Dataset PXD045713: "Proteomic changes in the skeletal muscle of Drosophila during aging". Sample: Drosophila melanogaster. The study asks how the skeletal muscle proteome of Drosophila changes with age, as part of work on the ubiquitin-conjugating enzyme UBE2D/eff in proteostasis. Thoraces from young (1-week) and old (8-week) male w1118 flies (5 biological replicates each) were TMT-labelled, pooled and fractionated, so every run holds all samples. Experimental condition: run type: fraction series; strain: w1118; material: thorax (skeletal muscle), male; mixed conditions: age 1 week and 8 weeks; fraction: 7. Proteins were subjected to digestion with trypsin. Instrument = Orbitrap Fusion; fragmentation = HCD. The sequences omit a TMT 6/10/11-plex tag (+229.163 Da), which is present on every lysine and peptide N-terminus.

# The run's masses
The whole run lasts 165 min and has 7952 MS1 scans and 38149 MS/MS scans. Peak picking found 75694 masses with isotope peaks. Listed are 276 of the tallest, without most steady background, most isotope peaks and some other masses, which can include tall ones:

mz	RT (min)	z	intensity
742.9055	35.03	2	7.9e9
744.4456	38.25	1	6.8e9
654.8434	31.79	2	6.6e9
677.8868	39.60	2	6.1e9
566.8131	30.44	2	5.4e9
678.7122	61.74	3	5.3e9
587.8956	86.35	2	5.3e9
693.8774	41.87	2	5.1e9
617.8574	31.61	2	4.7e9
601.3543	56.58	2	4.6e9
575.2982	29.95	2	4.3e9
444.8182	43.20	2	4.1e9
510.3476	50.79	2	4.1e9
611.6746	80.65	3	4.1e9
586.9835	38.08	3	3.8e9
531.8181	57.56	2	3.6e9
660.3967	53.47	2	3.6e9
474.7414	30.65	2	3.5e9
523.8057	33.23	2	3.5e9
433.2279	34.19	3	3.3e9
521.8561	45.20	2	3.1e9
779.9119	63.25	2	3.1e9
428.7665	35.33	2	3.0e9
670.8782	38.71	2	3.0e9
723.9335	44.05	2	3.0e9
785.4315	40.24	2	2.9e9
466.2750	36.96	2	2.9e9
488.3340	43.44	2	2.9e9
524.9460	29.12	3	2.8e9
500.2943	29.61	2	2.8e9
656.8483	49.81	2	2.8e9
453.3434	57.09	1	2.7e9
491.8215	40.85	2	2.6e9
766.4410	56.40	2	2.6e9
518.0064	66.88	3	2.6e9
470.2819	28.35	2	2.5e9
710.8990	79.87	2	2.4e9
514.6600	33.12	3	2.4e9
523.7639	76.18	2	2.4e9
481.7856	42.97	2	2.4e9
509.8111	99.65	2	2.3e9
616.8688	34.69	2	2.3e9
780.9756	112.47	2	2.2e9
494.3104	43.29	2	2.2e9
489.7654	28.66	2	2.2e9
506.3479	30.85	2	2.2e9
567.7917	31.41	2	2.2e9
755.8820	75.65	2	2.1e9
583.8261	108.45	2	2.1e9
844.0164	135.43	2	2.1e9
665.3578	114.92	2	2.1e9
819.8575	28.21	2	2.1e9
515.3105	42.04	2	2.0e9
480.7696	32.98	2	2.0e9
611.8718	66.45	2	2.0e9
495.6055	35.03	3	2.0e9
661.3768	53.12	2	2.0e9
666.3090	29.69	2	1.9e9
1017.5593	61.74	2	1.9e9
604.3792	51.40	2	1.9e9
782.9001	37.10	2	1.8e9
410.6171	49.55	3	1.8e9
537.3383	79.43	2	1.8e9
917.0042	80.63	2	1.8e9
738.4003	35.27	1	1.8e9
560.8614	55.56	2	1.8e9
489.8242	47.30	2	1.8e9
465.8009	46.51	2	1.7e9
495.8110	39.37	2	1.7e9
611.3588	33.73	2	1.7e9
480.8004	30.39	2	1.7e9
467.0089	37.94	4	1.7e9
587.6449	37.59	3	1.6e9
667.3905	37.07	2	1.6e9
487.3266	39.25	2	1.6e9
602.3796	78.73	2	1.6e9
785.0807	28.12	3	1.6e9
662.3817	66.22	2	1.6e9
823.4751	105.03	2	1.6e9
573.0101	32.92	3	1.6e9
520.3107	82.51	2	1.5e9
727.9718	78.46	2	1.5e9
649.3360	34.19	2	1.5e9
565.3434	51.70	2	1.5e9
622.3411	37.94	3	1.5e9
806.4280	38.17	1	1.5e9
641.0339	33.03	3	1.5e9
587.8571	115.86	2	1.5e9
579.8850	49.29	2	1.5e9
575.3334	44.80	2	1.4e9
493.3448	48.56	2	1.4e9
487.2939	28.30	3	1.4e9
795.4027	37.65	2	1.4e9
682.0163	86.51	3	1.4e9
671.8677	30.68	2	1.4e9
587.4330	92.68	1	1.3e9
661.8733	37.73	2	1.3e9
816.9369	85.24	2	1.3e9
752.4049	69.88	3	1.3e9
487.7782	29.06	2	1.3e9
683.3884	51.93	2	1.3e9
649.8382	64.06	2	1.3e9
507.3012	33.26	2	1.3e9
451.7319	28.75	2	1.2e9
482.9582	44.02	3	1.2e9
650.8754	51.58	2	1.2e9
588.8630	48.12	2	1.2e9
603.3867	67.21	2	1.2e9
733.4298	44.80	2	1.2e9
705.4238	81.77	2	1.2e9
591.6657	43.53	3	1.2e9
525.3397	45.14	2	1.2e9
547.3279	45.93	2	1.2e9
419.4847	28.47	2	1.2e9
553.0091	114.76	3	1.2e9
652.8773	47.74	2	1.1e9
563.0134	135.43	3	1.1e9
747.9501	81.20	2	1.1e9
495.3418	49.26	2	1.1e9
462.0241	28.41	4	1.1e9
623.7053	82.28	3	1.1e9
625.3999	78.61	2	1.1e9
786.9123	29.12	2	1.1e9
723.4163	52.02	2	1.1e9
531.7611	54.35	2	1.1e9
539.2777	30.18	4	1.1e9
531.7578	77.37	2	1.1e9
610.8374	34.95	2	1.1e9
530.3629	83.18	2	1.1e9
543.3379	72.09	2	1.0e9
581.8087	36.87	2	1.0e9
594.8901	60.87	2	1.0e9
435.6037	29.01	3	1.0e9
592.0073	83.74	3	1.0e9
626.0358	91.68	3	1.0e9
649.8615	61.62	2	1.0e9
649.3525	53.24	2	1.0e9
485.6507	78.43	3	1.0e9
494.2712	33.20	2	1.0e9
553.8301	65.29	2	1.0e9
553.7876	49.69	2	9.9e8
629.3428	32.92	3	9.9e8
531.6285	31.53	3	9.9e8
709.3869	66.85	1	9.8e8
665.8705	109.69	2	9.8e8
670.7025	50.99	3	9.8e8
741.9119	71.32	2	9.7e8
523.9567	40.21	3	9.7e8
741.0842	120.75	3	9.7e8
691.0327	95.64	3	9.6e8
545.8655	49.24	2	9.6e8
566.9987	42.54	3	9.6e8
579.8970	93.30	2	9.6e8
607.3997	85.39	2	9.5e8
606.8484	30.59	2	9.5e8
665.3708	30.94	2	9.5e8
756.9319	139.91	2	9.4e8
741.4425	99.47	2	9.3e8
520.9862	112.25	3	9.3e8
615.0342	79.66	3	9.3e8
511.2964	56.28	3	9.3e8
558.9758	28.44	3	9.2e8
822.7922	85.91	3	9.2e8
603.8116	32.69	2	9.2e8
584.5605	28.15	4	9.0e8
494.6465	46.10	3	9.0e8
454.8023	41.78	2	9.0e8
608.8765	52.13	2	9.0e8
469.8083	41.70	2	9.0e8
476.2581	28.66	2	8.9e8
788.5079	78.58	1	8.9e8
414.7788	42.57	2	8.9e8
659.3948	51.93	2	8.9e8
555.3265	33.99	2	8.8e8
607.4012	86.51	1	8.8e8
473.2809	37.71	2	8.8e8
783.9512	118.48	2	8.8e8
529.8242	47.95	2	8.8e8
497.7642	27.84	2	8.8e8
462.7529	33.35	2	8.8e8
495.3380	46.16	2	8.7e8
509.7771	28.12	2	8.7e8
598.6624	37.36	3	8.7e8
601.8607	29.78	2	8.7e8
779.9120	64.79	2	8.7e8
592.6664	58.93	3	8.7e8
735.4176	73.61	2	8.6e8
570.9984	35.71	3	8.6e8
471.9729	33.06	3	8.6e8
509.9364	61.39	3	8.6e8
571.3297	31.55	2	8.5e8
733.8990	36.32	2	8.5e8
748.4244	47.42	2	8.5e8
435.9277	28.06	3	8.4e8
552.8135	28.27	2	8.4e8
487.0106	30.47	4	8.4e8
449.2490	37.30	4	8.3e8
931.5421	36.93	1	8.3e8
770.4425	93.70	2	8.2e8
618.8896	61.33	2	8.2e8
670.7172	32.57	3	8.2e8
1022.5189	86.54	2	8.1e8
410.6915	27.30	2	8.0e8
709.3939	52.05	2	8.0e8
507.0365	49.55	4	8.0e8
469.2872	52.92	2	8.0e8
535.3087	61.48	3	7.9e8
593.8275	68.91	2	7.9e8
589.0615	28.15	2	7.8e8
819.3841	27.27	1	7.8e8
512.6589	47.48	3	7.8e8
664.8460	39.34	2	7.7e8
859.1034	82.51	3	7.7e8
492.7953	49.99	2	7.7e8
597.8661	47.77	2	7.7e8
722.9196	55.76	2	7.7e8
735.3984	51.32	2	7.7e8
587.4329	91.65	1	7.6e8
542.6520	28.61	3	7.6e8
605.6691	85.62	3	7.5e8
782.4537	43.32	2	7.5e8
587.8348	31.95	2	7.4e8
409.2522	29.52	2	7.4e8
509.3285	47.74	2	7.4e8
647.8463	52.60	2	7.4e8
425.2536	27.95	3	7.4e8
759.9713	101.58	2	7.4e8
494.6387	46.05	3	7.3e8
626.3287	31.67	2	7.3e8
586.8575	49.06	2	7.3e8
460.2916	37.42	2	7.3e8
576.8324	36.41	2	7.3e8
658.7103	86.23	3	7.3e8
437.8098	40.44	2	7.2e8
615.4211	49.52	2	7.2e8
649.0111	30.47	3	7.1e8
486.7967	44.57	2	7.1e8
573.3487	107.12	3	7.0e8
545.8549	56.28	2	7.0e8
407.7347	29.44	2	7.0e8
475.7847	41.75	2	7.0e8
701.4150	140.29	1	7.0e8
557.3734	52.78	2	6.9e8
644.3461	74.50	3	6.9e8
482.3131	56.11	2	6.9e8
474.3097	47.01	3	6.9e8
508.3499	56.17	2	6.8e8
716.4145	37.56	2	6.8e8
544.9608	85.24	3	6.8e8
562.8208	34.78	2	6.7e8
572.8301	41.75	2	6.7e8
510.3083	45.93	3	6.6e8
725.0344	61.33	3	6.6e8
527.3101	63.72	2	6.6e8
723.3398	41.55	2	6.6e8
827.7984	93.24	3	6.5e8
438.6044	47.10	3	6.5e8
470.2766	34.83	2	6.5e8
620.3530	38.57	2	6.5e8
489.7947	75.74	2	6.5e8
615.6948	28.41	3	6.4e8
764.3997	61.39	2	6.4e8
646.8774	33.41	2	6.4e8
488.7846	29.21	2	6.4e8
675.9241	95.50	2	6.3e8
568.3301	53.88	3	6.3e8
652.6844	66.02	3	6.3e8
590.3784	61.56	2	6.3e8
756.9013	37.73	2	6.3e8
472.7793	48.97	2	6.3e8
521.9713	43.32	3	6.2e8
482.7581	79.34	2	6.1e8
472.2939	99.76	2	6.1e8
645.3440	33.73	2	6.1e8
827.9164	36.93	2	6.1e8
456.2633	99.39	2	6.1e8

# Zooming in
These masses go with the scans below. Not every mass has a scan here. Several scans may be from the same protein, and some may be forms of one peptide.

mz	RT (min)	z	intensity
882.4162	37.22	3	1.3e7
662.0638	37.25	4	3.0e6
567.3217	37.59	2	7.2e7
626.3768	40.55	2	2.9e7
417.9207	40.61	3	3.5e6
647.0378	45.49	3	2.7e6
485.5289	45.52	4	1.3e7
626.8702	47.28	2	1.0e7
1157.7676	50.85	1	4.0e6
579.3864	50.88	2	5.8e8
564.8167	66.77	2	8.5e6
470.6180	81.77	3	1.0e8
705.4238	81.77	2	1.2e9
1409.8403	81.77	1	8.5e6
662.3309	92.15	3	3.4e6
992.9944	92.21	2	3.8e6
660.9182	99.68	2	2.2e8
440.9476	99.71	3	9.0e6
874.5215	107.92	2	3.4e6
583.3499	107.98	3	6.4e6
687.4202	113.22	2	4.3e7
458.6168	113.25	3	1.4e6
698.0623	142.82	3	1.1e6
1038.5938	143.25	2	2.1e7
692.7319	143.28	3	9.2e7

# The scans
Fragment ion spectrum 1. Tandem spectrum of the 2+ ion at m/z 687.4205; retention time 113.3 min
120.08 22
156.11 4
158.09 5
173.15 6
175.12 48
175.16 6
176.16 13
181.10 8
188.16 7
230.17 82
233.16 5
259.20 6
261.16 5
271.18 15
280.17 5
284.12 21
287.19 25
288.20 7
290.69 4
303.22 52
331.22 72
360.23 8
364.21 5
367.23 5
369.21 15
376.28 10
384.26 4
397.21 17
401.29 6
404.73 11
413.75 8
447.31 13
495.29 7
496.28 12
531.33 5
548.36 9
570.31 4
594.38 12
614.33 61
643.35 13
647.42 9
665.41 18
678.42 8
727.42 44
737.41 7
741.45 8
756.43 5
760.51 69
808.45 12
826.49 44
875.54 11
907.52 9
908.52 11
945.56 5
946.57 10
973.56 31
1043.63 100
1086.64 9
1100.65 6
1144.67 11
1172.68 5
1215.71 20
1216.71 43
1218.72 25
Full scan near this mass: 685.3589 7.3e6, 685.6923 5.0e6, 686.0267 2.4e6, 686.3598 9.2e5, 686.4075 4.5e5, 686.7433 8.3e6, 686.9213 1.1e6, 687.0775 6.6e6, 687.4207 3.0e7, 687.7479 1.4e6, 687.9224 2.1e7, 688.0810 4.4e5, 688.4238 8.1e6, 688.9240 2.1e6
ID: TPADIVFIIR
ID confidence: 99%
Identified fragments: [(120.08, "Imm-F"), (158.09, "y1-NH3"), (175.12, "y1"), (230.17, "whole tag"), (233.16, "FI-CO internal"), (261.16, "FI internal"), (271.18, "y2-NH3"), (284.12, "PAD internal"), (288.20, "y2"), (303.22, "a1"), (331.22, "b1"), (360.23, "IVF internal"), (384.26, "y3-NH3"), (397.21, "PADI internal"), (401.29, "y3"), (496.28, "PADIV internal"), (531.33, "y4-NH3"), (548.36, "y4"), (614.33, "b4"), (643.35, "PADIVF internal"), (647.42, "y5"), (678.42, "p-H2O^2"), (727.42, "b5"), (760.51, "y6"), (826.49, "b6"), (875.54, "y7"), (945.56, "a7"), (946.57, "y8"), (973.56, "b7"), (1043.63, "y9"), (1086.64, "b8")]
Probably mixed in: HQIEAVPTVIFFAK (3+), giving y1 376.28, y2 447.31, b2 495.29, y3 594.38, b4 737.41, y4 741.45, b5 808.45, b6 907.52

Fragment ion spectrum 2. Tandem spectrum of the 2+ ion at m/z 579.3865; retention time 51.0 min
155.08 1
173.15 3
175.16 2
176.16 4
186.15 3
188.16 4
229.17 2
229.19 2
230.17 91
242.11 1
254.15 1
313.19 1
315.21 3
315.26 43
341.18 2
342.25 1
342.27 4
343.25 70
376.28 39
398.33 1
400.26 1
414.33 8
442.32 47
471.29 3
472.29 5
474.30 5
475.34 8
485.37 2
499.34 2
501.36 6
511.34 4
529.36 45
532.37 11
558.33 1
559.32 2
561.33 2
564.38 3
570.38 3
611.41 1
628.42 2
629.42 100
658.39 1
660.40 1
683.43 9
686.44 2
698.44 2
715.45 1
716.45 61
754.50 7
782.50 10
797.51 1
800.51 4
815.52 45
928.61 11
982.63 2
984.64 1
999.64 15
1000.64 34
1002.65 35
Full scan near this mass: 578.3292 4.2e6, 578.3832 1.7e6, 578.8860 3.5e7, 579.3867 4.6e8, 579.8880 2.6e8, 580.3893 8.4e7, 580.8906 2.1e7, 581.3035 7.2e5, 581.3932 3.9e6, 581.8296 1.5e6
ID: IVSPGVK
ID confidence: 99%
Identified fragments: [(155.08, "PG internal"), (230.17, "whole tag"), (242.11, "SPG internal"), (254.15, "PGV internal"), (315.21, "y4^2"), (315.26, "a1"), (341.18, "VSPG internal"), (343.25, "b1"), (376.28, "y1"), (414.33, "a2"), (442.32, "b2"), (475.34, "y2"), (501.36, "a3"), (511.34, "b3-H2O"), (529.36, "b3"), (532.37, "y3"), (570.38, "p-H2O^2"), (611.41, "y4-H2O"), (629.42, "y4"), (683.43, "b5"), (698.44, "y5-H2O"), (716.45, "y5"), (754.50, "a6"), (782.50, "b6"), (797.51, "y6-H2O"), (815.52, "y6")]

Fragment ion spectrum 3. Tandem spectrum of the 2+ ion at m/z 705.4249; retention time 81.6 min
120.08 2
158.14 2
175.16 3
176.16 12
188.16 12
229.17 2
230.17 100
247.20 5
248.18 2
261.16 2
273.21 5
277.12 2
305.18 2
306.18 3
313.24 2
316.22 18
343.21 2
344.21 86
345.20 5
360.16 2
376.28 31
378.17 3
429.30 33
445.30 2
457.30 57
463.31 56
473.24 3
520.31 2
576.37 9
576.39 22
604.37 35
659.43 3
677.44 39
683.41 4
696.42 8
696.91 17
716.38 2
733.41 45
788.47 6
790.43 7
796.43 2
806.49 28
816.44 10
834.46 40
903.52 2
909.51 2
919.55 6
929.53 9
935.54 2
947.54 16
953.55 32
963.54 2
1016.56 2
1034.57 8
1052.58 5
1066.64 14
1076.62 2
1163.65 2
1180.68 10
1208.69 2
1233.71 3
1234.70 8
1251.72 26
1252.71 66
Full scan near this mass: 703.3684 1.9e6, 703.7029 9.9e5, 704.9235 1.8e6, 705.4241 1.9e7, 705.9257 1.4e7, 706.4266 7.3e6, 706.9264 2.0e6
ID: NLFETISK
ID confidence: 99%
Identified fragments: [(120.08, "Imm-F"), (230.17, "whole tag"), (261.16, "LF internal"), (277.12, "FE internal"), (316.22, "a1"), (344.21, "b1"), (360.16, "FET-H2O internal"), (376.28, "y1"), (378.17, "FET internal"), (429.30, "a2"), (445.30, "y2-H2O"), (457.30, "b2"), (463.31, "y2"), (576.37, "a3"), (576.39, "y3"), (604.37, "b3"), (659.43, "y4-H2O"), (677.44, "y4"), (696.42, "p-H2O^2"), (696.91, "p-NH3^2"), (716.38, "b4-NH3"), (733.41, "b4"), (788.47, "y5-H2O"), (806.49, "y5"), (816.44, "b5-H2O"), (834.46, "b5"), (919.55, "a6"), (929.53, "b6-H2O"), (935.54, "y6-H2O"), (947.54, "b6"), (953.55, "y6"), (1016.56, "b7-H2O"), (1034.57, "b7"), (1066.64, "y7")]

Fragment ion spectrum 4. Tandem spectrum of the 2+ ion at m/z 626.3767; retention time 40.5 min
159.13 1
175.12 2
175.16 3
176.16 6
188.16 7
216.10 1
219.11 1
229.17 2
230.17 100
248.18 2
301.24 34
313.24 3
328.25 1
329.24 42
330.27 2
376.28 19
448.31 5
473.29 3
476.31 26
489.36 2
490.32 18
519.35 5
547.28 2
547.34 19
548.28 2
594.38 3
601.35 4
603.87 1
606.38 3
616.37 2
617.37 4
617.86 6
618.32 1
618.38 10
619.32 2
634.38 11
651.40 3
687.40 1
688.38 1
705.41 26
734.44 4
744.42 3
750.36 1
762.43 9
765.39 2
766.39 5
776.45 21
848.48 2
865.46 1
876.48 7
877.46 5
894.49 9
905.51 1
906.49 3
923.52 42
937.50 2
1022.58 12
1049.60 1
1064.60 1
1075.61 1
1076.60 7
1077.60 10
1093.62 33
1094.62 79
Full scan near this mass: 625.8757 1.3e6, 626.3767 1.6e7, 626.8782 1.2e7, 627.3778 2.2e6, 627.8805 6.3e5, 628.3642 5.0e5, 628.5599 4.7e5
ID: VFASQNK
ID confidence: 99%
Identified fragments: [(216.10, "SQ internal"), (219.11, "FA internal"), (230.17, "whole tag"), (301.24, "a1"), (329.24, "b1"), (376.28, "y1"), (448.31, "a2"), (473.29, "y2-NH3"), (476.31, "b2"), (490.32, "y2"), (519.35, "a3"), (547.34, "b3"), (601.35, "y3-NH3"), (606.38, "a4"), (616.37, "b4-H2O"), (617.37, "p-H2O^2"), (617.86, "p-NH3^2"), (618.38, "y3"), (634.38, "b4"), (687.40, "y4-H2O"), (688.38, "y4-NH3"), (705.41, "y4"), (734.44, "a5"), (744.42, "b5-H2O"), (762.43, "b5"), (776.45, "y5"), (848.48, "a6"), (876.48, "b6"), (905.51, "y6-H2O"), (906.49, "y6-NH3"), (923.52, "y6")]

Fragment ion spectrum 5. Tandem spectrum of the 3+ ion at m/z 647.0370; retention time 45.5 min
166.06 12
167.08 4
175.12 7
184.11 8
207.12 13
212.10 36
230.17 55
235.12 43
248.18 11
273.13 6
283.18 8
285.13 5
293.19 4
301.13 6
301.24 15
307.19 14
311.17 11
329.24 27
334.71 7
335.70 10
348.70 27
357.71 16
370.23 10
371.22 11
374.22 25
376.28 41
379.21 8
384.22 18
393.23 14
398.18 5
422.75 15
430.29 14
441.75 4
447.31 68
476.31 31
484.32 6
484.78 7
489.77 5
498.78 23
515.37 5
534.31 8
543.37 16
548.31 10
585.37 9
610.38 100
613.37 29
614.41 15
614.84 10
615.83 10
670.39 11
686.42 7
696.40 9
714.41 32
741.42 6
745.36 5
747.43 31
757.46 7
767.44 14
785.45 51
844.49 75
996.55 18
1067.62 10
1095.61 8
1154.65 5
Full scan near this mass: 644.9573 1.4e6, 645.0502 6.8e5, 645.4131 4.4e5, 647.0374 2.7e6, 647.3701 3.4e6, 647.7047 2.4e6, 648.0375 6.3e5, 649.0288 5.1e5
ID: VFHTAPNVPHYAK
ID confidence: 99%
Identified fragments: [(184.11, "PN-CO internal"), (207.12, "PH-CO internal"), (212.10, "PN internal"), (230.17, "whole tag"), (235.12, "PH internal"), (273.13, "HY-CO internal"), (285.13, "FH internal"), (301.13, "HY internal"), (301.24, "a1"), (307.19, "b3^2"), (311.17, "PNV internal"), (329.24, "b1"), (348.70, "b4-H2O^2"), (357.71, "b4^2"), (374.22, "y4^2"), (376.28, "y1"), (384.22, "b5-H2O^2"), (393.23, "b5^2"), (398.18, "PHY internal"), (422.75, "y5^2"), (430.29, "y2-NH3"), (441.75, "b6^2"), (447.31, "y2"), (476.31, "b2"), (489.77, "b7-H2O^2"), (498.78, "b7^2"), (548.31, "b8^2"), (585.37, "a3"), (610.38, "y3"), (613.37, "b3"), (686.42, "a4"), (696.40, "b4-H2O"), (714.41, "b4"), (747.43, "y4"), (757.46, "a5"), (767.44, "b5-H2O"), (785.45, "b5"), (844.49, "y5"), (996.55, "b7"), (1067.62, "a8"), (1095.61, "b8"), (1154.65, "y8")]

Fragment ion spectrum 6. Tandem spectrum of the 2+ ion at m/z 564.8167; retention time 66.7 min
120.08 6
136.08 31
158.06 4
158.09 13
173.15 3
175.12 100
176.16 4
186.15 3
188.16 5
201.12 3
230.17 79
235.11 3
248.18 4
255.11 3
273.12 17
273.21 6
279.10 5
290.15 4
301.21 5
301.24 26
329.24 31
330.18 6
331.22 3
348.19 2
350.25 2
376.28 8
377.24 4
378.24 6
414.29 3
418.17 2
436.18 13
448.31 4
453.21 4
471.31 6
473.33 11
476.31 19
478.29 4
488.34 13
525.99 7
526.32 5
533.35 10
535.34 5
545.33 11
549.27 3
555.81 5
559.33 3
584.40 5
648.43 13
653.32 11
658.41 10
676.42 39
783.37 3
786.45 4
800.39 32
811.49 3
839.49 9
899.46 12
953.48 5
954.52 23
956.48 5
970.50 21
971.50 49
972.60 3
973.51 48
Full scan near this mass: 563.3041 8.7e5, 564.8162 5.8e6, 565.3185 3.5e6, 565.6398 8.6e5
ID: VFSLYDR
ID confidence: 95%
Identified fragments: [(120.08, "Imm-F"), (136.08, "Imm-Y"), (158.09, "y1-NH3"), (175.12, "y1"), (201.12, "SL internal"), (230.17, "whole tag"), (235.11, "FS internal"), (273.12, "y2-NH3"), (279.10, "YD internal"), (290.15, "y2"), (301.24, "a1"), (329.24, "b1"), (330.18, "FSL-H2O internal"), (348.19, "FSL internal"), (436.18, "y3-NH3"), (448.31, "a2"), (453.21, "y3"), (476.31, "b2"), (535.34, "a3"), (545.33, "b3-H2O"), (549.27, "y4-NH3"), (555.81, "p-H2O^2"), (648.43, "a4"), (653.32, "y5"), (658.41, "b4-H2O"), (676.42, "b4"), (783.37, "y6-NH3"), (800.39, "y6"), (811.49, "a5"), (839.49, "b5"), (954.52, "b6")]

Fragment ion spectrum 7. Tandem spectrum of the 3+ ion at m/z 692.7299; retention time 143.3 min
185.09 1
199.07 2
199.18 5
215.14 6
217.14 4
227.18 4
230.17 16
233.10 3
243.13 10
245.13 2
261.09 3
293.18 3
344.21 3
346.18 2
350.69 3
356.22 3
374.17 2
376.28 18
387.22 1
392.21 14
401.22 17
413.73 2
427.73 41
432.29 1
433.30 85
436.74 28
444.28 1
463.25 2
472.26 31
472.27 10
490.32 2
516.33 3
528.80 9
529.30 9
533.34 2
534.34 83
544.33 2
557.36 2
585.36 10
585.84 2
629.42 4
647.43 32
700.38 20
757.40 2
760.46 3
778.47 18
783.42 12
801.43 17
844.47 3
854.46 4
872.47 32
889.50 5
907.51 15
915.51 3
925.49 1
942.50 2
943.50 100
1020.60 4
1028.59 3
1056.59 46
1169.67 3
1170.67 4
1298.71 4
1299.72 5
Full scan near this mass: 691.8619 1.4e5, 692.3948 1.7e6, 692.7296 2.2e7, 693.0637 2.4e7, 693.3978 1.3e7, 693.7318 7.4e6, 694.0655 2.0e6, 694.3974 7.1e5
ID: NQIDTAALIEMLTGK
ID confidence: 99%
Identified fragments: [(199.18, "LI-CO internal"), (215.14, "LT internal"), (217.14, "ML-CO internal"), (227.18, "LI internal"), (230.17, "whole tag"), (233.10, "EM-CO internal"), (243.13, "IE internal"), (245.13, "ML internal"), (261.09, "EM internal"), (344.21, "b1"), (346.18, "MLT internal"), (356.22, "LIE internal"), (374.17, "IEM internal"), (376.28, "y1"), (433.30, "y2"), (444.28, "a2"), (472.27, "b2"), (516.33, "y3-H2O"), (534.34, "y3"), (557.36, "a3"), (585.36, "b3"), (629.42, "y4-H2O"), (647.43, "y4"), (700.38, "b4"), (760.46, "y5-H2O"), (778.47, "y5"), (783.42, "b5-H2O"), (801.43, "b5"), (844.47, "a6"), (854.46, "b6-H2O"), (872.47, "b6"), (889.50, "y6-H2O"), (907.51, "y6"), (915.51, "a7"), (925.49, "b7-H2O"), (943.50, "b7"), (1020.60, "y7"), (1028.59, "a8"), (1056.59, "b8"), (1169.67, "b9"), (1170.67, "b9+i"), (1298.71, "b10"), (1299.72, "b10+i")]

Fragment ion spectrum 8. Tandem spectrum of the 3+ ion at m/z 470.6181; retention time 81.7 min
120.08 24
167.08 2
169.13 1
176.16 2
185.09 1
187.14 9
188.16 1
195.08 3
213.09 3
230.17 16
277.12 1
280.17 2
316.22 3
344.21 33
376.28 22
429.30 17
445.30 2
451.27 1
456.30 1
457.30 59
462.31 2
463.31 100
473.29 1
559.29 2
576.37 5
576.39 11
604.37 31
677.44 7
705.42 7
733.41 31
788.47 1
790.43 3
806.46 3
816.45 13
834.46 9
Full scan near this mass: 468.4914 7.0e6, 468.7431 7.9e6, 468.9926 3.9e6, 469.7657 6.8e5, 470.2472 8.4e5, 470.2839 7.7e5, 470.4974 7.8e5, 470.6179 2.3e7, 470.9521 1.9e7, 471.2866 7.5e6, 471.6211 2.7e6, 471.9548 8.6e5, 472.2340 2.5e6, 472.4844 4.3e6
The same neutral mass as scan 3, at another charge and at about the same time. Shared peaks include that scan's b2, b3, b4, b5, y1, y2, y3 and y4.
ID: NLFETISK
ID confidence: 99%
Identified fragments: [(120.08, "Imm-F"), (230.17, "whole tag"), (277.12, "FE internal"), (316.22, "a1"), (344.21, "b1"), (376.28, "y1"), (429.30, "a2"), (445.30, "y2-H2O"), (457.30, "b2"), (463.31, "y2"), (576.37, "a3"), (576.39, "y3"), (604.37, "b3"), (677.44, "y4"), (705.42, "a4"), (733.41, "b4"), (788.47, "y5-H2O"), (806.46, "a5"), (816.45, "b5-H2O"), (834.46, "b5")]

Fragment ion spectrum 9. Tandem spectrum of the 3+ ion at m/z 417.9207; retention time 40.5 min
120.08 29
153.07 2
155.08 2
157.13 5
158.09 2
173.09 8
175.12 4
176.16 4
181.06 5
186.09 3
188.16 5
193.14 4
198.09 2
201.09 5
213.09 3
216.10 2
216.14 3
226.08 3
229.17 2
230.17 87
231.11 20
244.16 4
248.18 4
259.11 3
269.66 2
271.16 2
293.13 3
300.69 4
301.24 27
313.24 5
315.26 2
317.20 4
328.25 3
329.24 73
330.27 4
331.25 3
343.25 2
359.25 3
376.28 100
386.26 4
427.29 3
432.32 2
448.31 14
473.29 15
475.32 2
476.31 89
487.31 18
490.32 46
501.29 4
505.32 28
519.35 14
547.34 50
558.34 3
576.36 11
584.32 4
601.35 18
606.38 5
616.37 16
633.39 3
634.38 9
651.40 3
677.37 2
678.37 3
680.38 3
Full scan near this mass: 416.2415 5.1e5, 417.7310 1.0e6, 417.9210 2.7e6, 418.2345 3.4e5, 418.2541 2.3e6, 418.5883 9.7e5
Same neutral mass as scan 4, at another charge and at about the same time. Shared peaks include that scan's b1, b2, b3, b4, y1 and y2.
ID: VFASQNK
ID confidence: 98%
Identified fragments: [(120.08, "Imm-F"), (198.09, "SQ-H2O internal"), (216.10, "SQ internal"), (230.17, "whole tag"), (301.24, "a1"), (329.24, "b1"), (359.25, "y1-NH3"), (376.28, "y1"), (448.31, "a2"), (473.29, "y2-NH3"), (476.31, "b2"), (490.32, "y2"), (519.35, "a3"), (547.34, "b3"), (601.35, "y3-NH3"), (606.38, "a4"), (616.37, "b4-H2O"), (634.38, "b4")]

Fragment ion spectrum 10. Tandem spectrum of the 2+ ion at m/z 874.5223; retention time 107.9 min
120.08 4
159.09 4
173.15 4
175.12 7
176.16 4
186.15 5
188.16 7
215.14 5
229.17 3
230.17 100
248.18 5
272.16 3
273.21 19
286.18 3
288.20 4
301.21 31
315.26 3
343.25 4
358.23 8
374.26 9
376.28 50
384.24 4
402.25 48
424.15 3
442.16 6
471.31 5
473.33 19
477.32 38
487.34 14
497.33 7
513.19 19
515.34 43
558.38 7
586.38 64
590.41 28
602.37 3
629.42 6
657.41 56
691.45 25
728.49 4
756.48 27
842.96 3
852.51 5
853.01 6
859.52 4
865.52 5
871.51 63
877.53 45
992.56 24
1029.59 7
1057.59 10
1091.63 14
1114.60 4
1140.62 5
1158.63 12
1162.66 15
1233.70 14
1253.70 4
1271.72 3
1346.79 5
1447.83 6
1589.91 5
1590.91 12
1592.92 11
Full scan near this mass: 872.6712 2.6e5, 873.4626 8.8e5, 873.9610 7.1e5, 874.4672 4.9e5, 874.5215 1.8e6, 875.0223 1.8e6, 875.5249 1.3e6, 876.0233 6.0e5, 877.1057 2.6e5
ID: ATLAAVDWTLTK
ID confidence: 99%
Identified fragments: [(159.09, "Imm-W"), (215.14, "TL internal"), (230.17, "whole tag"), (273.21, "a1"), (286.18, "TLA internal"), (301.21, "b1"), (374.26, "a2"), (376.28, "y1"), (384.24, "b2-H2O"), (402.25, "b2"), (477.32, "y2"), (487.34, "a3"), (497.33, "b3-H2O"), (515.34, "b3"), (558.38, "a4"), (586.38, "b4"), (590.41, "y3"), (629.42, "a5"), (657.41, "b5"), (691.45, "y4"), (728.49, "a6"), (756.48, "b6"), (859.52, "y5-H2O"), (865.52, "p-H2O^2"), (871.51, "b7"), (877.53, "y5"), (992.56, "y6"), (1029.59, "a8"), (1057.59, "b8"), (1091.63, "y7"), (1140.62, "b9-H2O"), (1158.63, "b9"), (1162.66, "y8"), (1233.70, "y9"), (1253.70, "b10-H2O"), (1271.72, "b10"), (1346.79, "y10"), (1447.83, "y11")]

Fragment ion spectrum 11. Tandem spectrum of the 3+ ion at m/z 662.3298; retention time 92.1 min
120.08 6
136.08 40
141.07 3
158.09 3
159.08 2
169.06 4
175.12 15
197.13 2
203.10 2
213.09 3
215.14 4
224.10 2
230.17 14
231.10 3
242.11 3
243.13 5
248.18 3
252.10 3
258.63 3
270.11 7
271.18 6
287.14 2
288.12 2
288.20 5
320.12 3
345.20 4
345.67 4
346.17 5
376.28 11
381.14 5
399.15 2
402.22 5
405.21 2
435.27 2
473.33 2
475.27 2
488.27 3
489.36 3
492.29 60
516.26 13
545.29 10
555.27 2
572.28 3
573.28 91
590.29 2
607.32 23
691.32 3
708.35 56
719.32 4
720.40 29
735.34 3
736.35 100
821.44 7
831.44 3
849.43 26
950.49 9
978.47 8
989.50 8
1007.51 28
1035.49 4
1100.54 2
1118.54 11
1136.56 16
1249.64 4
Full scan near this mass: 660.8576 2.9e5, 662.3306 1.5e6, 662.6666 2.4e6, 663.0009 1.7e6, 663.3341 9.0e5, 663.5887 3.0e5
ID: DGNGYIEGTELDGFLR
ID confidence: 99%
Identified fragments: [(120.08, "Imm-F"), (136.08, "Imm-Y"), (141.07, "GT-H2O internal"), (158.09, "y1-NH3"), (159.08, "GT internal"), (175.12, "y1"), (203.10, "TE-CO internal"), (213.09, "TE-H2O internal"), (215.14, "IE-CO internal"), (230.17, "whole tag"), (231.10, "TE internal"), (243.13, "IE internal"), (270.11, "EGT-H2O internal"), (271.18, "y2-NH3"), (288.12, "EGT internal"), (288.20, "y2"), (320.12, "DGF internal"), (345.20, "b1"), (402.22, "b2"), (435.27, "y3"), (475.27, "y4-NH3"), (488.27, "a3"), (492.29, "y4"), (516.26, "b3"), (545.29, "a4"), (555.27, "b4-H2O"), (573.28, "b4"), (590.29, "y5-NH3"), (607.32, "y5"), (708.35, "a5"), (719.32, "b5-NH3"), (720.40, "y6"), (736.35, "b5"), (821.44, "a6"), (849.43, "b6"), (950.49, "y8"), (978.47, "b7"), (989.50, "y9-H2O"), (1007.51, "y9"), (1035.49, "b8"), (1249.64, "y11")]

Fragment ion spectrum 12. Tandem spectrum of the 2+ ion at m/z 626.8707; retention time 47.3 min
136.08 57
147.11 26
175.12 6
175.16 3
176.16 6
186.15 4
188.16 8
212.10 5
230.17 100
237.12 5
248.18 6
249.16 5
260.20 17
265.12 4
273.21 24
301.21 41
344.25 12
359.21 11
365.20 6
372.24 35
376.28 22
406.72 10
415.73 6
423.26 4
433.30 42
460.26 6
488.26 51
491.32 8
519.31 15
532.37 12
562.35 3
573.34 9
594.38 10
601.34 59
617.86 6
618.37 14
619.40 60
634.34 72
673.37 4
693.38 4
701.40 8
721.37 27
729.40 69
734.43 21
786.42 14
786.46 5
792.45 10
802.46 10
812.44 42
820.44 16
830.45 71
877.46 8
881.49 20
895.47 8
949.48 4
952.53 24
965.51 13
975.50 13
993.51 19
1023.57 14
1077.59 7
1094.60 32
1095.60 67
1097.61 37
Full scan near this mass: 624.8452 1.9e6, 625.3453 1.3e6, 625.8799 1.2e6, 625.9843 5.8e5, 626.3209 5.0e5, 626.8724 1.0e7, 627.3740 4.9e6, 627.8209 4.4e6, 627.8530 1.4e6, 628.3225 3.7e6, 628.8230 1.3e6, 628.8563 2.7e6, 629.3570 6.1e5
ID: AAFDSVGK
ID confidence: 99%
Identified fragments: [(230.17, "whole tag"), (273.21, "a1"), (301.21, "b1"), (344.25, "a2"), (372.24, "b2"), (376.28, "y1"), (433.30, "y2"), (491.32, "a3"), (519.31, "b3"), (532.37, "y3"), (617.86, "p-H2O^2"), (619.40, "y4"), (634.34, "b4"), (693.38, "a5"), (721.37, "b5"), (734.43, "y5"), (792.45, "a6"), (820.44, "b6"), (877.46, "b7"), (881.49, "y6"), (952.53, "y7")]

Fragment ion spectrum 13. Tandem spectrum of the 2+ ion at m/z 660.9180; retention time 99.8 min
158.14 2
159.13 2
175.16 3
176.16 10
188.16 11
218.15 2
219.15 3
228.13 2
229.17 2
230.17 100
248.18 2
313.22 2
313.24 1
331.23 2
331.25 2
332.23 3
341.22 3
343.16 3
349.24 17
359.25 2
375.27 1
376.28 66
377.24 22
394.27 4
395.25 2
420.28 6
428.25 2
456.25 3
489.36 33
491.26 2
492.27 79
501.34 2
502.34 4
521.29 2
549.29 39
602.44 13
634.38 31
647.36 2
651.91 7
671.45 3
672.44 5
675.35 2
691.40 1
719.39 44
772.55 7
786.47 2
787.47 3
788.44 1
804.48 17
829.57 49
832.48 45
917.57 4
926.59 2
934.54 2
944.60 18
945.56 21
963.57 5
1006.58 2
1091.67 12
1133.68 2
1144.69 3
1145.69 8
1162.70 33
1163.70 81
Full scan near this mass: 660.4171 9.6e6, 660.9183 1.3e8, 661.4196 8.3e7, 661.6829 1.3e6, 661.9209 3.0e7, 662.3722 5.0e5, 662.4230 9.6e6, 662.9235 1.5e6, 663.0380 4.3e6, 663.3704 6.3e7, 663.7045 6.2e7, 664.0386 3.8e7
ID: FDGIGLIK
ID confidence: 99%
Identified fragments: [(228.13, "GIG internal"), (230.17, "whole tag"), (341.22, "GIGL internal"), (343.16, "DGIG internal"), (349.24, "a1"), (359.25, "y1-NH3"), (376.28, "y1"), (377.24, "b1"), (489.36, "y2"), (492.27, "b2"), (521.29, "a3"), (549.29, "b3"), (602.44, "y3"), (651.91, "p-H2O^2"), (691.40, "a5"), (719.39, "b5"), (772.55, "y5"), (804.48, "a6"), (829.57, "y6"), (832.48, "b6"), (917.57, "a7"), (926.59, "y7-H2O"), (944.60, "y7"), (945.56, "b7")]

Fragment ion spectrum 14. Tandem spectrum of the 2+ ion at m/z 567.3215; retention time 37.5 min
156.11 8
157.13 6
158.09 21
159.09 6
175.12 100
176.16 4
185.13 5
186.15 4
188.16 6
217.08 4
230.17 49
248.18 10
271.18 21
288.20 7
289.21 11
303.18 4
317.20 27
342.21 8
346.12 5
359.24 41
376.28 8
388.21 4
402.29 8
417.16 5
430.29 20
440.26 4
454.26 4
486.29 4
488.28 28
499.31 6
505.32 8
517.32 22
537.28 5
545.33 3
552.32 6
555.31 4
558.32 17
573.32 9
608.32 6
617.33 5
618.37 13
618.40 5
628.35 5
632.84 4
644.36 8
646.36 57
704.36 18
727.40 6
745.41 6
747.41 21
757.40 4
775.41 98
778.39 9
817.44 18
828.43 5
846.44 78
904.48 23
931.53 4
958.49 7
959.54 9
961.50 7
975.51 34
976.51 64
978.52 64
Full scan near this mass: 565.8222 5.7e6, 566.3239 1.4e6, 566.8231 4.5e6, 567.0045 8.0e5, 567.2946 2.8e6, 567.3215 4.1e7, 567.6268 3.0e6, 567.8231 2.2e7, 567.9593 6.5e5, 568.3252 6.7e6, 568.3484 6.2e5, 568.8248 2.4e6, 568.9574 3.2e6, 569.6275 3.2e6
ID: SLSEEALR
ID confidence: 99%
Identified fragments: [(157.13, "AL-CO internal"), (158.09, "y1-NH3"), (175.12, "y1"), (185.13, "AL internal"), (217.08, "SE internal"), (230.17, "whole tag"), (271.18, "y2-NH3"), (288.20, "y2"), (289.21, "a1"), (317.20, "b1"), (342.21, "y3-NH3"), (346.12, "SEE internal"), (359.24, "y3"), (402.29, "a2"), (417.16, "SEEA internal"), (430.29, "b2"), (488.28, "y4"), (499.31, "b3-H2O"), (517.32, "b3"), (558.32, "p-H2O^2"), (617.33, "y5"), (618.37, "a4"), (628.35, "b4-H2O"), (646.36, "b4"), (704.36, "y6"), (747.41, "a5"), (757.40, "b5-H2O"), (775.41, "b5"), (817.44, "y7"), (828.43, "b6-H2O"), (846.44, "b6")]

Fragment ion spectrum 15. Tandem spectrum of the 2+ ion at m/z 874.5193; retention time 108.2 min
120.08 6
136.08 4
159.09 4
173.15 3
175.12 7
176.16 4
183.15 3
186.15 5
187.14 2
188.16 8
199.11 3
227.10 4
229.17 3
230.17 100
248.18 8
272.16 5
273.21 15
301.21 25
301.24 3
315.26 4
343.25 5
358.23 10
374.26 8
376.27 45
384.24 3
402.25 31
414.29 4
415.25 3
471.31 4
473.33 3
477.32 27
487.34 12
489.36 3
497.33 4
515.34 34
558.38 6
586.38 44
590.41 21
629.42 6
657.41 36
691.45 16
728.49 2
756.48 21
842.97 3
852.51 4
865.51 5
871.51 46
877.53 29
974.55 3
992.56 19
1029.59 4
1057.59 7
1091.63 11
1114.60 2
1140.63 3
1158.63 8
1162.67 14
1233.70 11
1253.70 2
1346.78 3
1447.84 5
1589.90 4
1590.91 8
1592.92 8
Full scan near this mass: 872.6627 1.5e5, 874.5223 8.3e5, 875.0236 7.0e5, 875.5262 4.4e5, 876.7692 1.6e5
The same precursor as scan 10 and at about the same time. The peaks in common include that scan's y4, y5, y6, y7, y8, y9, y10 and y11.
ID: ATLAAVDWTLTK
ID confidence: 99%
Identified fragments: [(159.09, "Imm-W"), (230.17, "whole tag"), (273.21, "a1"), (301.21, "b1"), (374.26, "a2"), (376.27, "y1"), (384.24, "b2-H2O"), (402.25, "b2"), (477.32, "y2"), (487.34, "a3"), (497.33, "b3-H2O"), (515.34, "b3"), (558.38, "a4"), (586.38, "b4"), (590.41, "y3"), (629.42, "a5"), (657.41, "b5"), (691.45, "y4"), (728.49, "a6"), (756.48, "b6"), (865.51, "p-H2O^2"), (871.51, "b7"), (877.53, "y5"), (974.55, "y6-H2O"), (992.56, "y6"), (1029.59, "a8"), (1057.59, "b8"), (1091.63, "y7"), (1140.63, "b9-H2O"), (1158.63, "b9"), (1162.67, "y8"), (1233.70, "y9"), (1253.70, "b10-H2O"), (1346.78, "y10"), (1447.84, "y11")]

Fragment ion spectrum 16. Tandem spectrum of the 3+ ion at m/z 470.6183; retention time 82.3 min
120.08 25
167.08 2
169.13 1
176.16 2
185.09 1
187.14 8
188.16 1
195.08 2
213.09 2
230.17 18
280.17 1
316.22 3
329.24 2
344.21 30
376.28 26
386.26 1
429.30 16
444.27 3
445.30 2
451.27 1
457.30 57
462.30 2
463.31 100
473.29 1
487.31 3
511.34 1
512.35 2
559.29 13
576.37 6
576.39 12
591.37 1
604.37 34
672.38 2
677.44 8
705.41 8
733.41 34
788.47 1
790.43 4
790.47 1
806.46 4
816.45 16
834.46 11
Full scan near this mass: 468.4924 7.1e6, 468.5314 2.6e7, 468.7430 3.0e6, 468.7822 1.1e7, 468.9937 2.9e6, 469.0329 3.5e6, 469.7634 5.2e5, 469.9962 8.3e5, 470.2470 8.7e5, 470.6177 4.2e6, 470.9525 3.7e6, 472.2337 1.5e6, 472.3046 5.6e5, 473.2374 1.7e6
Same precursor as scan 8. Recurring here: that scan's b2, b3, b4, b5, y1, y2, y3 and y4.
ID: NLFETISK
ID confidence: 99%
Identified fragments: [(120.08, "Imm-F"), (230.17, "whole tag"), (316.22, "a1"), (344.21, "b1"), (376.28, "y1"), (429.30, "a2"), (445.30, "y2-H2O"), (457.30, "b2"), (463.31, "y2"), (576.37, "a3"), (576.39, "y3"), (604.37, "b3"), (677.44, "y4"), (705.41, "a4"), (733.41, "b4"), (788.47, "y5-H2O"), (806.46, "a5"), (816.45, "b5-H2O"), (834.46, "b5")]

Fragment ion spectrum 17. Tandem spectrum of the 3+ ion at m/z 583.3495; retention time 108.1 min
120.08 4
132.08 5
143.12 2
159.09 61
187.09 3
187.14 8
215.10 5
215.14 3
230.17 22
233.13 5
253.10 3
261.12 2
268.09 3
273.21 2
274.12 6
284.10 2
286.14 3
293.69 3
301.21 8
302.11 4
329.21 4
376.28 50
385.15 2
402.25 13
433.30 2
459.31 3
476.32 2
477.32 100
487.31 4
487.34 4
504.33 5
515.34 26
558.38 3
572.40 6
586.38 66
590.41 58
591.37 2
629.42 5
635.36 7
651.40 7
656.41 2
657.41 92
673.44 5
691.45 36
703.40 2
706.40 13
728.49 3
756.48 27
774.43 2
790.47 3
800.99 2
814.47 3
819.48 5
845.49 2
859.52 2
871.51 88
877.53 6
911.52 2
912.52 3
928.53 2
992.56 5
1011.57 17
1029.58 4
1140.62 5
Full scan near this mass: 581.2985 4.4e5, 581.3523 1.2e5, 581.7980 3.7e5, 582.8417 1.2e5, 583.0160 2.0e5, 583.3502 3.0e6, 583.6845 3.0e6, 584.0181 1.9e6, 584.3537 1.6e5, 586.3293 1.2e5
The same neutral mass as scan 15, at another charge and at about the same time. Recurring here: that scan's b6, b7, y1, y2, y3, y4, y5 and y6.
ID: ATLAAVDWTLTK
ID confidence: 99%
Identified fragments: [(159.09, "Imm-W"), (187.14, "TL-CO internal"), (215.10, "VD internal"), (215.14, "TL internal"), (230.17, "whole tag"), (273.21, "a1"), (274.12, "DW-CO internal"), (286.14, "AVD internal"), (301.21, "b1"), (302.11, "DW internal"), (376.28, "y1"), (402.25, "b2"), (459.31, "y2-H2O"), (477.32, "y2"), (487.34, "a3"), (515.34, "b3"), (558.38, "a4"), (572.40, "y3-H2O"), (586.38, "b4"), (590.41, "y3"), (629.42, "a5"), (657.41, "b5"), (673.44, "y4-H2O"), (691.45, "y4"), (728.49, "a6"), (756.48, "b6"), (859.52, "y5-H2O"), (871.51, "b7"), (877.53, "y5"), (992.56, "y6"), (1140.62, "b9-H2O")]

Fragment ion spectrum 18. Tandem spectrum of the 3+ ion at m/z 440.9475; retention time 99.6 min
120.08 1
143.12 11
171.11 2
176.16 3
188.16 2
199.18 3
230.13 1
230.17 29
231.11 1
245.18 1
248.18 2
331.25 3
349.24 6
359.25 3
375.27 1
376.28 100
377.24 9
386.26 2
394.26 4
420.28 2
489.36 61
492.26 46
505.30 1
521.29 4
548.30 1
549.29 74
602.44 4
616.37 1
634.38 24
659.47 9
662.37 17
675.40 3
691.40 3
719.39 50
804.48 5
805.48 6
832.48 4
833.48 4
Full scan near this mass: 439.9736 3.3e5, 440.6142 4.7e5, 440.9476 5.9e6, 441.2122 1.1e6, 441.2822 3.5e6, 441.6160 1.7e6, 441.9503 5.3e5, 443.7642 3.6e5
The same neutral mass as scan 13, in a different charge state and at about the same time. Shared peaks include scan 13's b1, b2, b3, b5, b6, y1, y2 and y3.
ID: FDGIGLIK
ID confidence: 99%
Identified fragments: [(120.08, "Imm-F"), (143.12, "GI-CO internal"), (171.11, "GI internal"), (230.17, "whole tag"), (245.18, "y2^2"), (349.24, "a1"), (359.25, "y1-NH3"), (376.28, "y1"), (377.24, "b1"), (489.36, "y2"), (492.26, "b2"), (521.29, "a3"), (549.29, "b3"), (602.44, "y3"), (634.38, "a4"), (659.47, "y4"), (662.37, "b4"), (691.40, "a5"), (719.39, "b5"), (804.48, "a6"), (832.48, "b6"), (833.48, "b6+i")]

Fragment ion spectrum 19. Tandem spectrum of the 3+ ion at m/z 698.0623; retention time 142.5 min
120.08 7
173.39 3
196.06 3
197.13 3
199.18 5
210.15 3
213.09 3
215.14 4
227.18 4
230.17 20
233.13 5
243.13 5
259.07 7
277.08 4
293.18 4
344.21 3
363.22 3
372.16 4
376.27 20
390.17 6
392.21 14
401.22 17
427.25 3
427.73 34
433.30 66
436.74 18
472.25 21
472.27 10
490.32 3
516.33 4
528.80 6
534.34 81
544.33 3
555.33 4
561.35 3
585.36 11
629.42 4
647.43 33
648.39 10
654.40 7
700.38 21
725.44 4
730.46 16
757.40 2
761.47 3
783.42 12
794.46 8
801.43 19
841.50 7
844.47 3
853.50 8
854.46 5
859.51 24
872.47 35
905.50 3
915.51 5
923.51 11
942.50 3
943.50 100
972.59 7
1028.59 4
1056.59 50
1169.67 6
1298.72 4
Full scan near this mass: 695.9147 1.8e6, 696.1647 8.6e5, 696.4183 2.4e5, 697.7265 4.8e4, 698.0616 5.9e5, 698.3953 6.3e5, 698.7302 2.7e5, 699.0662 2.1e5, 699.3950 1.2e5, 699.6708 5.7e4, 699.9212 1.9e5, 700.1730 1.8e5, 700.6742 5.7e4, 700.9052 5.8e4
Compared with scan 7, the neutral mass is about 16.00 Da heavier. Shared peaks include that scan's b7, b8, b9, b10, y1, y2, y3 and y4. Moved by the same mass: scan 7's y5 to 794.46, y6 to 923.51.
ID: NQIDTAALIEM(+15.99)LTGK
ID confidence: 99%
Identified fragments: [(197.13, "LT-H2O internal"), (199.18, "LI-CO internal"), (215.14, "LT internal"), (227.18, "LI internal"), (230.17, "whole tag"), (243.13, "IE internal"), (259.07, "EM(+15.99)-H2O internal"), (277.08, "EM(+15.99) internal"), (344.21, "b1"), (372.16, "IEM(+15.99)-H2O internal"), (376.27, "y1"), (390.17, "IEM(+15.99) internal"), (427.25, "ALIE internal"), (433.30, "y2"), (472.27, "b2"), (516.33, "y3-H2O"), (534.34, "y3"), (585.36, "b3"), (629.42, "y4-H2O"), (647.43, "y4"), (700.38, "b4"), (730.46, "y5-CH4SO"), (783.42, "b5-H2O"), (794.46, "y5"), (801.43, "b5"), (844.47, "a6"), (854.46, "b6-H2O"), (859.51, "y6-CH4SO"), (872.47, "b6"), (905.50, "y6-H2O"), (915.51, "a7"), (923.51, "y6"), (943.50, "b7"), (972.59, "y7-CH4SO"), (1028.59, "a8"), (1056.59, "b8"), (1169.67, "b9"), (1298.72, "b10")]

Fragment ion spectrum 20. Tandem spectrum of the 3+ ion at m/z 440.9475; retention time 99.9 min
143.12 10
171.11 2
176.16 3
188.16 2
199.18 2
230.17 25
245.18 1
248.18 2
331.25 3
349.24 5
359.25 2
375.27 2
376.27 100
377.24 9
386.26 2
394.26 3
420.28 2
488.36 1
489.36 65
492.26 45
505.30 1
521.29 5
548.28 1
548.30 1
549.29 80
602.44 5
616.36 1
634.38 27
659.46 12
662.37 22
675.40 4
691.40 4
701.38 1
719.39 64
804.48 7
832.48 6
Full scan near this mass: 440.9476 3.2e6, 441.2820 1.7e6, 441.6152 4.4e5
The same precursor as scan 18 and at about the same time. Recurring here: that scan's b4, b5, b6, y1, y2, y2^2, y3 and y4.
ID: FDGIGLIK
ID confidence: 99%
Identified fragments: [(143.12, "GI-CO internal"), (171.11, "GI internal"), (230.17, "whole tag"), (245.18, "y2^2"), (349.24, "a1"), (359.25, "y1-NH3"), (376.27, "y1"), (377.24, "b1"), (489.36, "y2"), (492.26, "b2"), (521.29, "a3"), (549.29, "b3"), (602.44, "y3"), (634.38, "a4"), (659.46, "y4"), (662.37, "b4"), (691.40, "a5"), (701.38, "b5-H2O"), (719.39, "b5"), (804.48, "a6"), (832.48, "b6")]

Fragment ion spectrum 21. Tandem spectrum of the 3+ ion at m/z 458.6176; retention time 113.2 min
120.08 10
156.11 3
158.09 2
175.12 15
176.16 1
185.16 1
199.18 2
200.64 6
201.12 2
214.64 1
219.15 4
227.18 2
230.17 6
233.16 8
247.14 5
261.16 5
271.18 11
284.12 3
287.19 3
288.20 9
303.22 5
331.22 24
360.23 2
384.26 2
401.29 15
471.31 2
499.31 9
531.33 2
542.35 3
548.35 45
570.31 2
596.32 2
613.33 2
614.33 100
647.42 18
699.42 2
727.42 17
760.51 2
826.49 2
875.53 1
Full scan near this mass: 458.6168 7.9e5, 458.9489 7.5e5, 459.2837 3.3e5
Same neutral mass as scan 1, at another charge and at about the same time. The peaks in common include scan 1's b6, y1, y2, y3, y4, y5, y6 and y7.
ID: TPADIVFIIR
ID confidence: 99%
Identified fragments: [(120.08, "Imm-F"), (158.09, "y1-NH3"), (175.12, "y1"), (199.18, "II-CO internal"), (219.15, "VF-CO internal"), (227.18, "II internal"), (230.17, "whole tag"), (233.16, "FI-CO internal"), (247.14, "VF internal"), (261.16, "FI internal"), (271.18, "y2-NH3"), (284.12, "PAD internal"), (288.20, "y2"), (303.22, "a1"), (331.22, "b1"), (360.23, "IVF internal"), (384.26, "y3-NH3"), (401.29, "y3"), (471.31, "a3"), (499.31, "b3"), (531.33, "y4-NH3"), (548.35, "y4"), (596.32, "b4-H2O"), (614.33, "b4"), (647.42, "y5"), (699.42, "a5"), (727.42, "b5"), (760.51, "y6"), (826.49, "b6"), (875.53, "y7")]

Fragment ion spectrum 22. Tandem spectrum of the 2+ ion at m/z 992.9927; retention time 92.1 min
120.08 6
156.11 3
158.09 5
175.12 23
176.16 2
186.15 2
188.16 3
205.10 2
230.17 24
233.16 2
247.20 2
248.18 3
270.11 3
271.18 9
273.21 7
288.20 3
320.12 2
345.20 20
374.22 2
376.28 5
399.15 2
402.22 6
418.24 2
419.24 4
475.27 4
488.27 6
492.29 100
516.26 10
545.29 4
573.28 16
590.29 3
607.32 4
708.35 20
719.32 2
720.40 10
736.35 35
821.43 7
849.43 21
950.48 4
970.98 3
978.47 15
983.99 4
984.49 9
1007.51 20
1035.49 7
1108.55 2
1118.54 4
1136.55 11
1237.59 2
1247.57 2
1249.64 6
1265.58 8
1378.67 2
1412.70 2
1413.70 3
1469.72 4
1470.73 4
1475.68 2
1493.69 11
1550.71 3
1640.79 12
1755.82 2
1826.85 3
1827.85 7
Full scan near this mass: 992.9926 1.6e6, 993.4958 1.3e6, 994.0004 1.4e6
Same neutral mass as scan 11, in a different charge state and at about the same time. Shared peaks include that scan's b8, y1, y2, y4, y5, y6, y9 and y11.
ID: DGNGYIEGTELDGFLR
ID confidence: 99%
Identified fragments: [(120.08, "Imm-F"), (158.09, "y1-NH3"), (175.12, "y1"), (205.10, "GF internal"), (230.17, "whole tag"), (271.18, "y2-NH3"), (288.20, "y2"), (320.12, "DGF internal"), (345.20, "b1"), (374.22, "a2"), (402.22, "b2"), (418.24, "y3-NH3"), (475.27, "y4-NH3"), (488.27, "a3"), (492.29, "y4"), (516.26, "b3"), (545.29, "a4"), (573.28, "b4"), (590.29, "y5-NH3"), (607.32, "y5"), (708.35, "a5"), (719.32, "b5-NH3"), (720.40, "y6"), (736.35, "b5"), (821.43, "a6"), (849.43, "b6"), (978.47, "b7"), (983.99, "p-H2O^2"), (984.49, "p-NH3^2"), (1007.51, "y9"), (1035.49, "b8"), (1108.55, "a9"), (1118.54, "b9-H2O"), (1136.55, "b9"), (1237.59, "a10"), (1247.57, "b10-H2O"), (1249.64, "y11"), (1265.58, "b10"), (1378.67, "b11"), (1412.70, "y12"), (1413.70, "y12+i"), (1469.72, "y13"), (1470.73, "y13+i"), (1475.68, "b12-H2O"), (1493.69, "b12"), (1550.71, "b13"), (1640.79, "y15")]

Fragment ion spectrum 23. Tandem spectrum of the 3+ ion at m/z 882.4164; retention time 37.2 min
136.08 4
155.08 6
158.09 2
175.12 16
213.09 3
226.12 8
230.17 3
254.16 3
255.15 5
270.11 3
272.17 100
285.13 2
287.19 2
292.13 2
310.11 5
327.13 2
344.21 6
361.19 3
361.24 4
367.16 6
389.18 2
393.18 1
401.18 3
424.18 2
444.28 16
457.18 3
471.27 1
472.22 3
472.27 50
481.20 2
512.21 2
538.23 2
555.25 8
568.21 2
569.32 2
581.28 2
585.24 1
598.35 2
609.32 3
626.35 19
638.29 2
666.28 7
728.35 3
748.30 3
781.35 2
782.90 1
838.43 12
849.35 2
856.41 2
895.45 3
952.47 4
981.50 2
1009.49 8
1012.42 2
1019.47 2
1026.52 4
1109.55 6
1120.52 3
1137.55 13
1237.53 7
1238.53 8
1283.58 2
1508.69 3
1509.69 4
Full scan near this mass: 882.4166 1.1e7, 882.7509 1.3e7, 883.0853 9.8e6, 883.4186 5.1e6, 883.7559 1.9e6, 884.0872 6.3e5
ID: GGQPGPDGGGQPGAYTYQFHGDPR
ID confidence: 99%
Identified fragments: [(136.08, "Imm-Y"), (155.08, "PG internal"), (158.09, "y1-NH3"), (175.12, "y1"), (213.09, "PD internal"), (226.12, "QP internal"), (230.17, "whole tag"), (254.16, "y2-H2O"), (255.15, "y2-NH3"), (270.11, "GPD internal"), (272.17, "y2"), (285.13, "FH internal"), (287.19, "b1"), (292.13, "YQ internal"), (310.11, "HGD internal"), (327.13, "GPDG internal"), (344.21, "b2"), (367.16, "PGPD internal"), (389.18, "PGAY internal"), (393.18, "TYQ internal"), (424.18, "PGPDG internal"), (444.28, "a3"), (457.18, "FHGD internal"), (472.27, "b3"), (481.20, "PGPDGG internal"), (512.21, "PDGGGQ internal"), (569.32, "b4"), (581.28, "y5"), (598.35, "a5"), (609.32, "b5-NH3"), (626.35, "b5"), (728.35, "y6"), (838.43, "b7"), (856.41, "y7"), (895.45, "b8"), (952.47, "b9"), (981.50, "a10"), (1009.49, "b10"), (1019.47, "y8"), (1109.55, "a11"), (1120.52, "y9"), (1137.55, "b11"), (1283.58, "y10"), (1508.69, "y13"), (1509.69, "y13+i")]

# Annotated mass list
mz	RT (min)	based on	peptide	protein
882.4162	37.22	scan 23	GGQPGPDGGGQPGAYTYQFHGDPR	DnaJ-1
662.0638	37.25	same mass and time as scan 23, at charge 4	GGQPGPDGGGQPGAYTYQFHGDPR	DnaJ-1
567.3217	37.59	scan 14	SLSEEALR	MAP1A
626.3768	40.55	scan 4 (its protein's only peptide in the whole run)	VFASQNK	AttA (or a close relative) (rests on one peptide)
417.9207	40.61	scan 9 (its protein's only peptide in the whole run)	VFASQNK	AttA (or a close relative) (rests on one peptide)
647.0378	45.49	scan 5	VFHTAPNVPHYAK	MAP1A
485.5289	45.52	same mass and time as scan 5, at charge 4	VFHTAPNVPHYAK	MAP1A
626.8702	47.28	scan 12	AAFDSVGK	Mlc2
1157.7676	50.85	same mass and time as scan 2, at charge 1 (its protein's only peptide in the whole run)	IVSPGVK	TotA (rests on one peptide)
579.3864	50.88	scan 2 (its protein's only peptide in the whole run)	IVSPGVK	TotA (rests on one peptide)
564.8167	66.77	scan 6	VFSLYDR	Cbp53E
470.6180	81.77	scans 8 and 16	NLFETISK	GH20802p (Q9W3L4)
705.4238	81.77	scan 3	NLFETISK	GH20802p (Q9W3L4)
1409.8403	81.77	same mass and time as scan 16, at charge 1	NLFETISK	GH20802p (Q9W3L4)
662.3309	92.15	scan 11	DGNGYIEGTELDGFLR	Cbp53E
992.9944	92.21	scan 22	DGNGYIEGTELDGFLR	Cbp53E
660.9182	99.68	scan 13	FDGIGLIK	GH20802p (Q9W3L4)
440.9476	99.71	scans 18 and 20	FDGIGLIK	GH20802p (Q9W3L4)
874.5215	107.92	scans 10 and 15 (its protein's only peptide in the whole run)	ATLAAVDWTLTK	BcDNA.GH06032 (Q9Y139) (rests on one peptide)
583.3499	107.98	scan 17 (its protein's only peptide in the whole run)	ATLAAVDWTLTK	BcDNA.GH06032 (Q9Y139) (rests on one peptide)
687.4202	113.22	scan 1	TPADIVFIIR	DnaJ-1
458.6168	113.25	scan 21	TPADIVFIIR	DnaJ-1
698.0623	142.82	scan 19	NQIDTAALIEM(+15.99)LTGK	Mlc2
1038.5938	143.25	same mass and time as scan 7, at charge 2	NQIDTAALIEMLTGK	Mlc2
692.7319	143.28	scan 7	NQIDTAALIEMLTGK	Mlc2

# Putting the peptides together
- Scans 1, 21 and 23: 2 peptides of DnaJ protein homolog 1 (DnaJ-1, Q24133). These scans cover residues 74-97 and 224-233 of its 334 residues.
- Scans 3, 8, 13, 16, 18 and 20: 2 peptides of GH20802p (Dmel\CG2233, Q9W3L4). These scans cover residues 142-149 and 199-206 of its 414 residues.
- Scans 5 and 14: 2 peptides of Methionine aminopeptidase (MAP1A, Q9VC48). These scans cover residues 104-111 and 286-298 of its 374 residues.
- Scans 6, 11 and 22: 2 peptides of Calbindin-32 (Cbp53E, P41044). These scans cover residues 50-65 and 232-238 of its 310 residues.
- Scans 7, 12 and 19: 2 peptides of Myosin regulatory light chain 2 (Mlc2, P18432). These scans cover residues 102-109 and 199-213 of its 222 residues.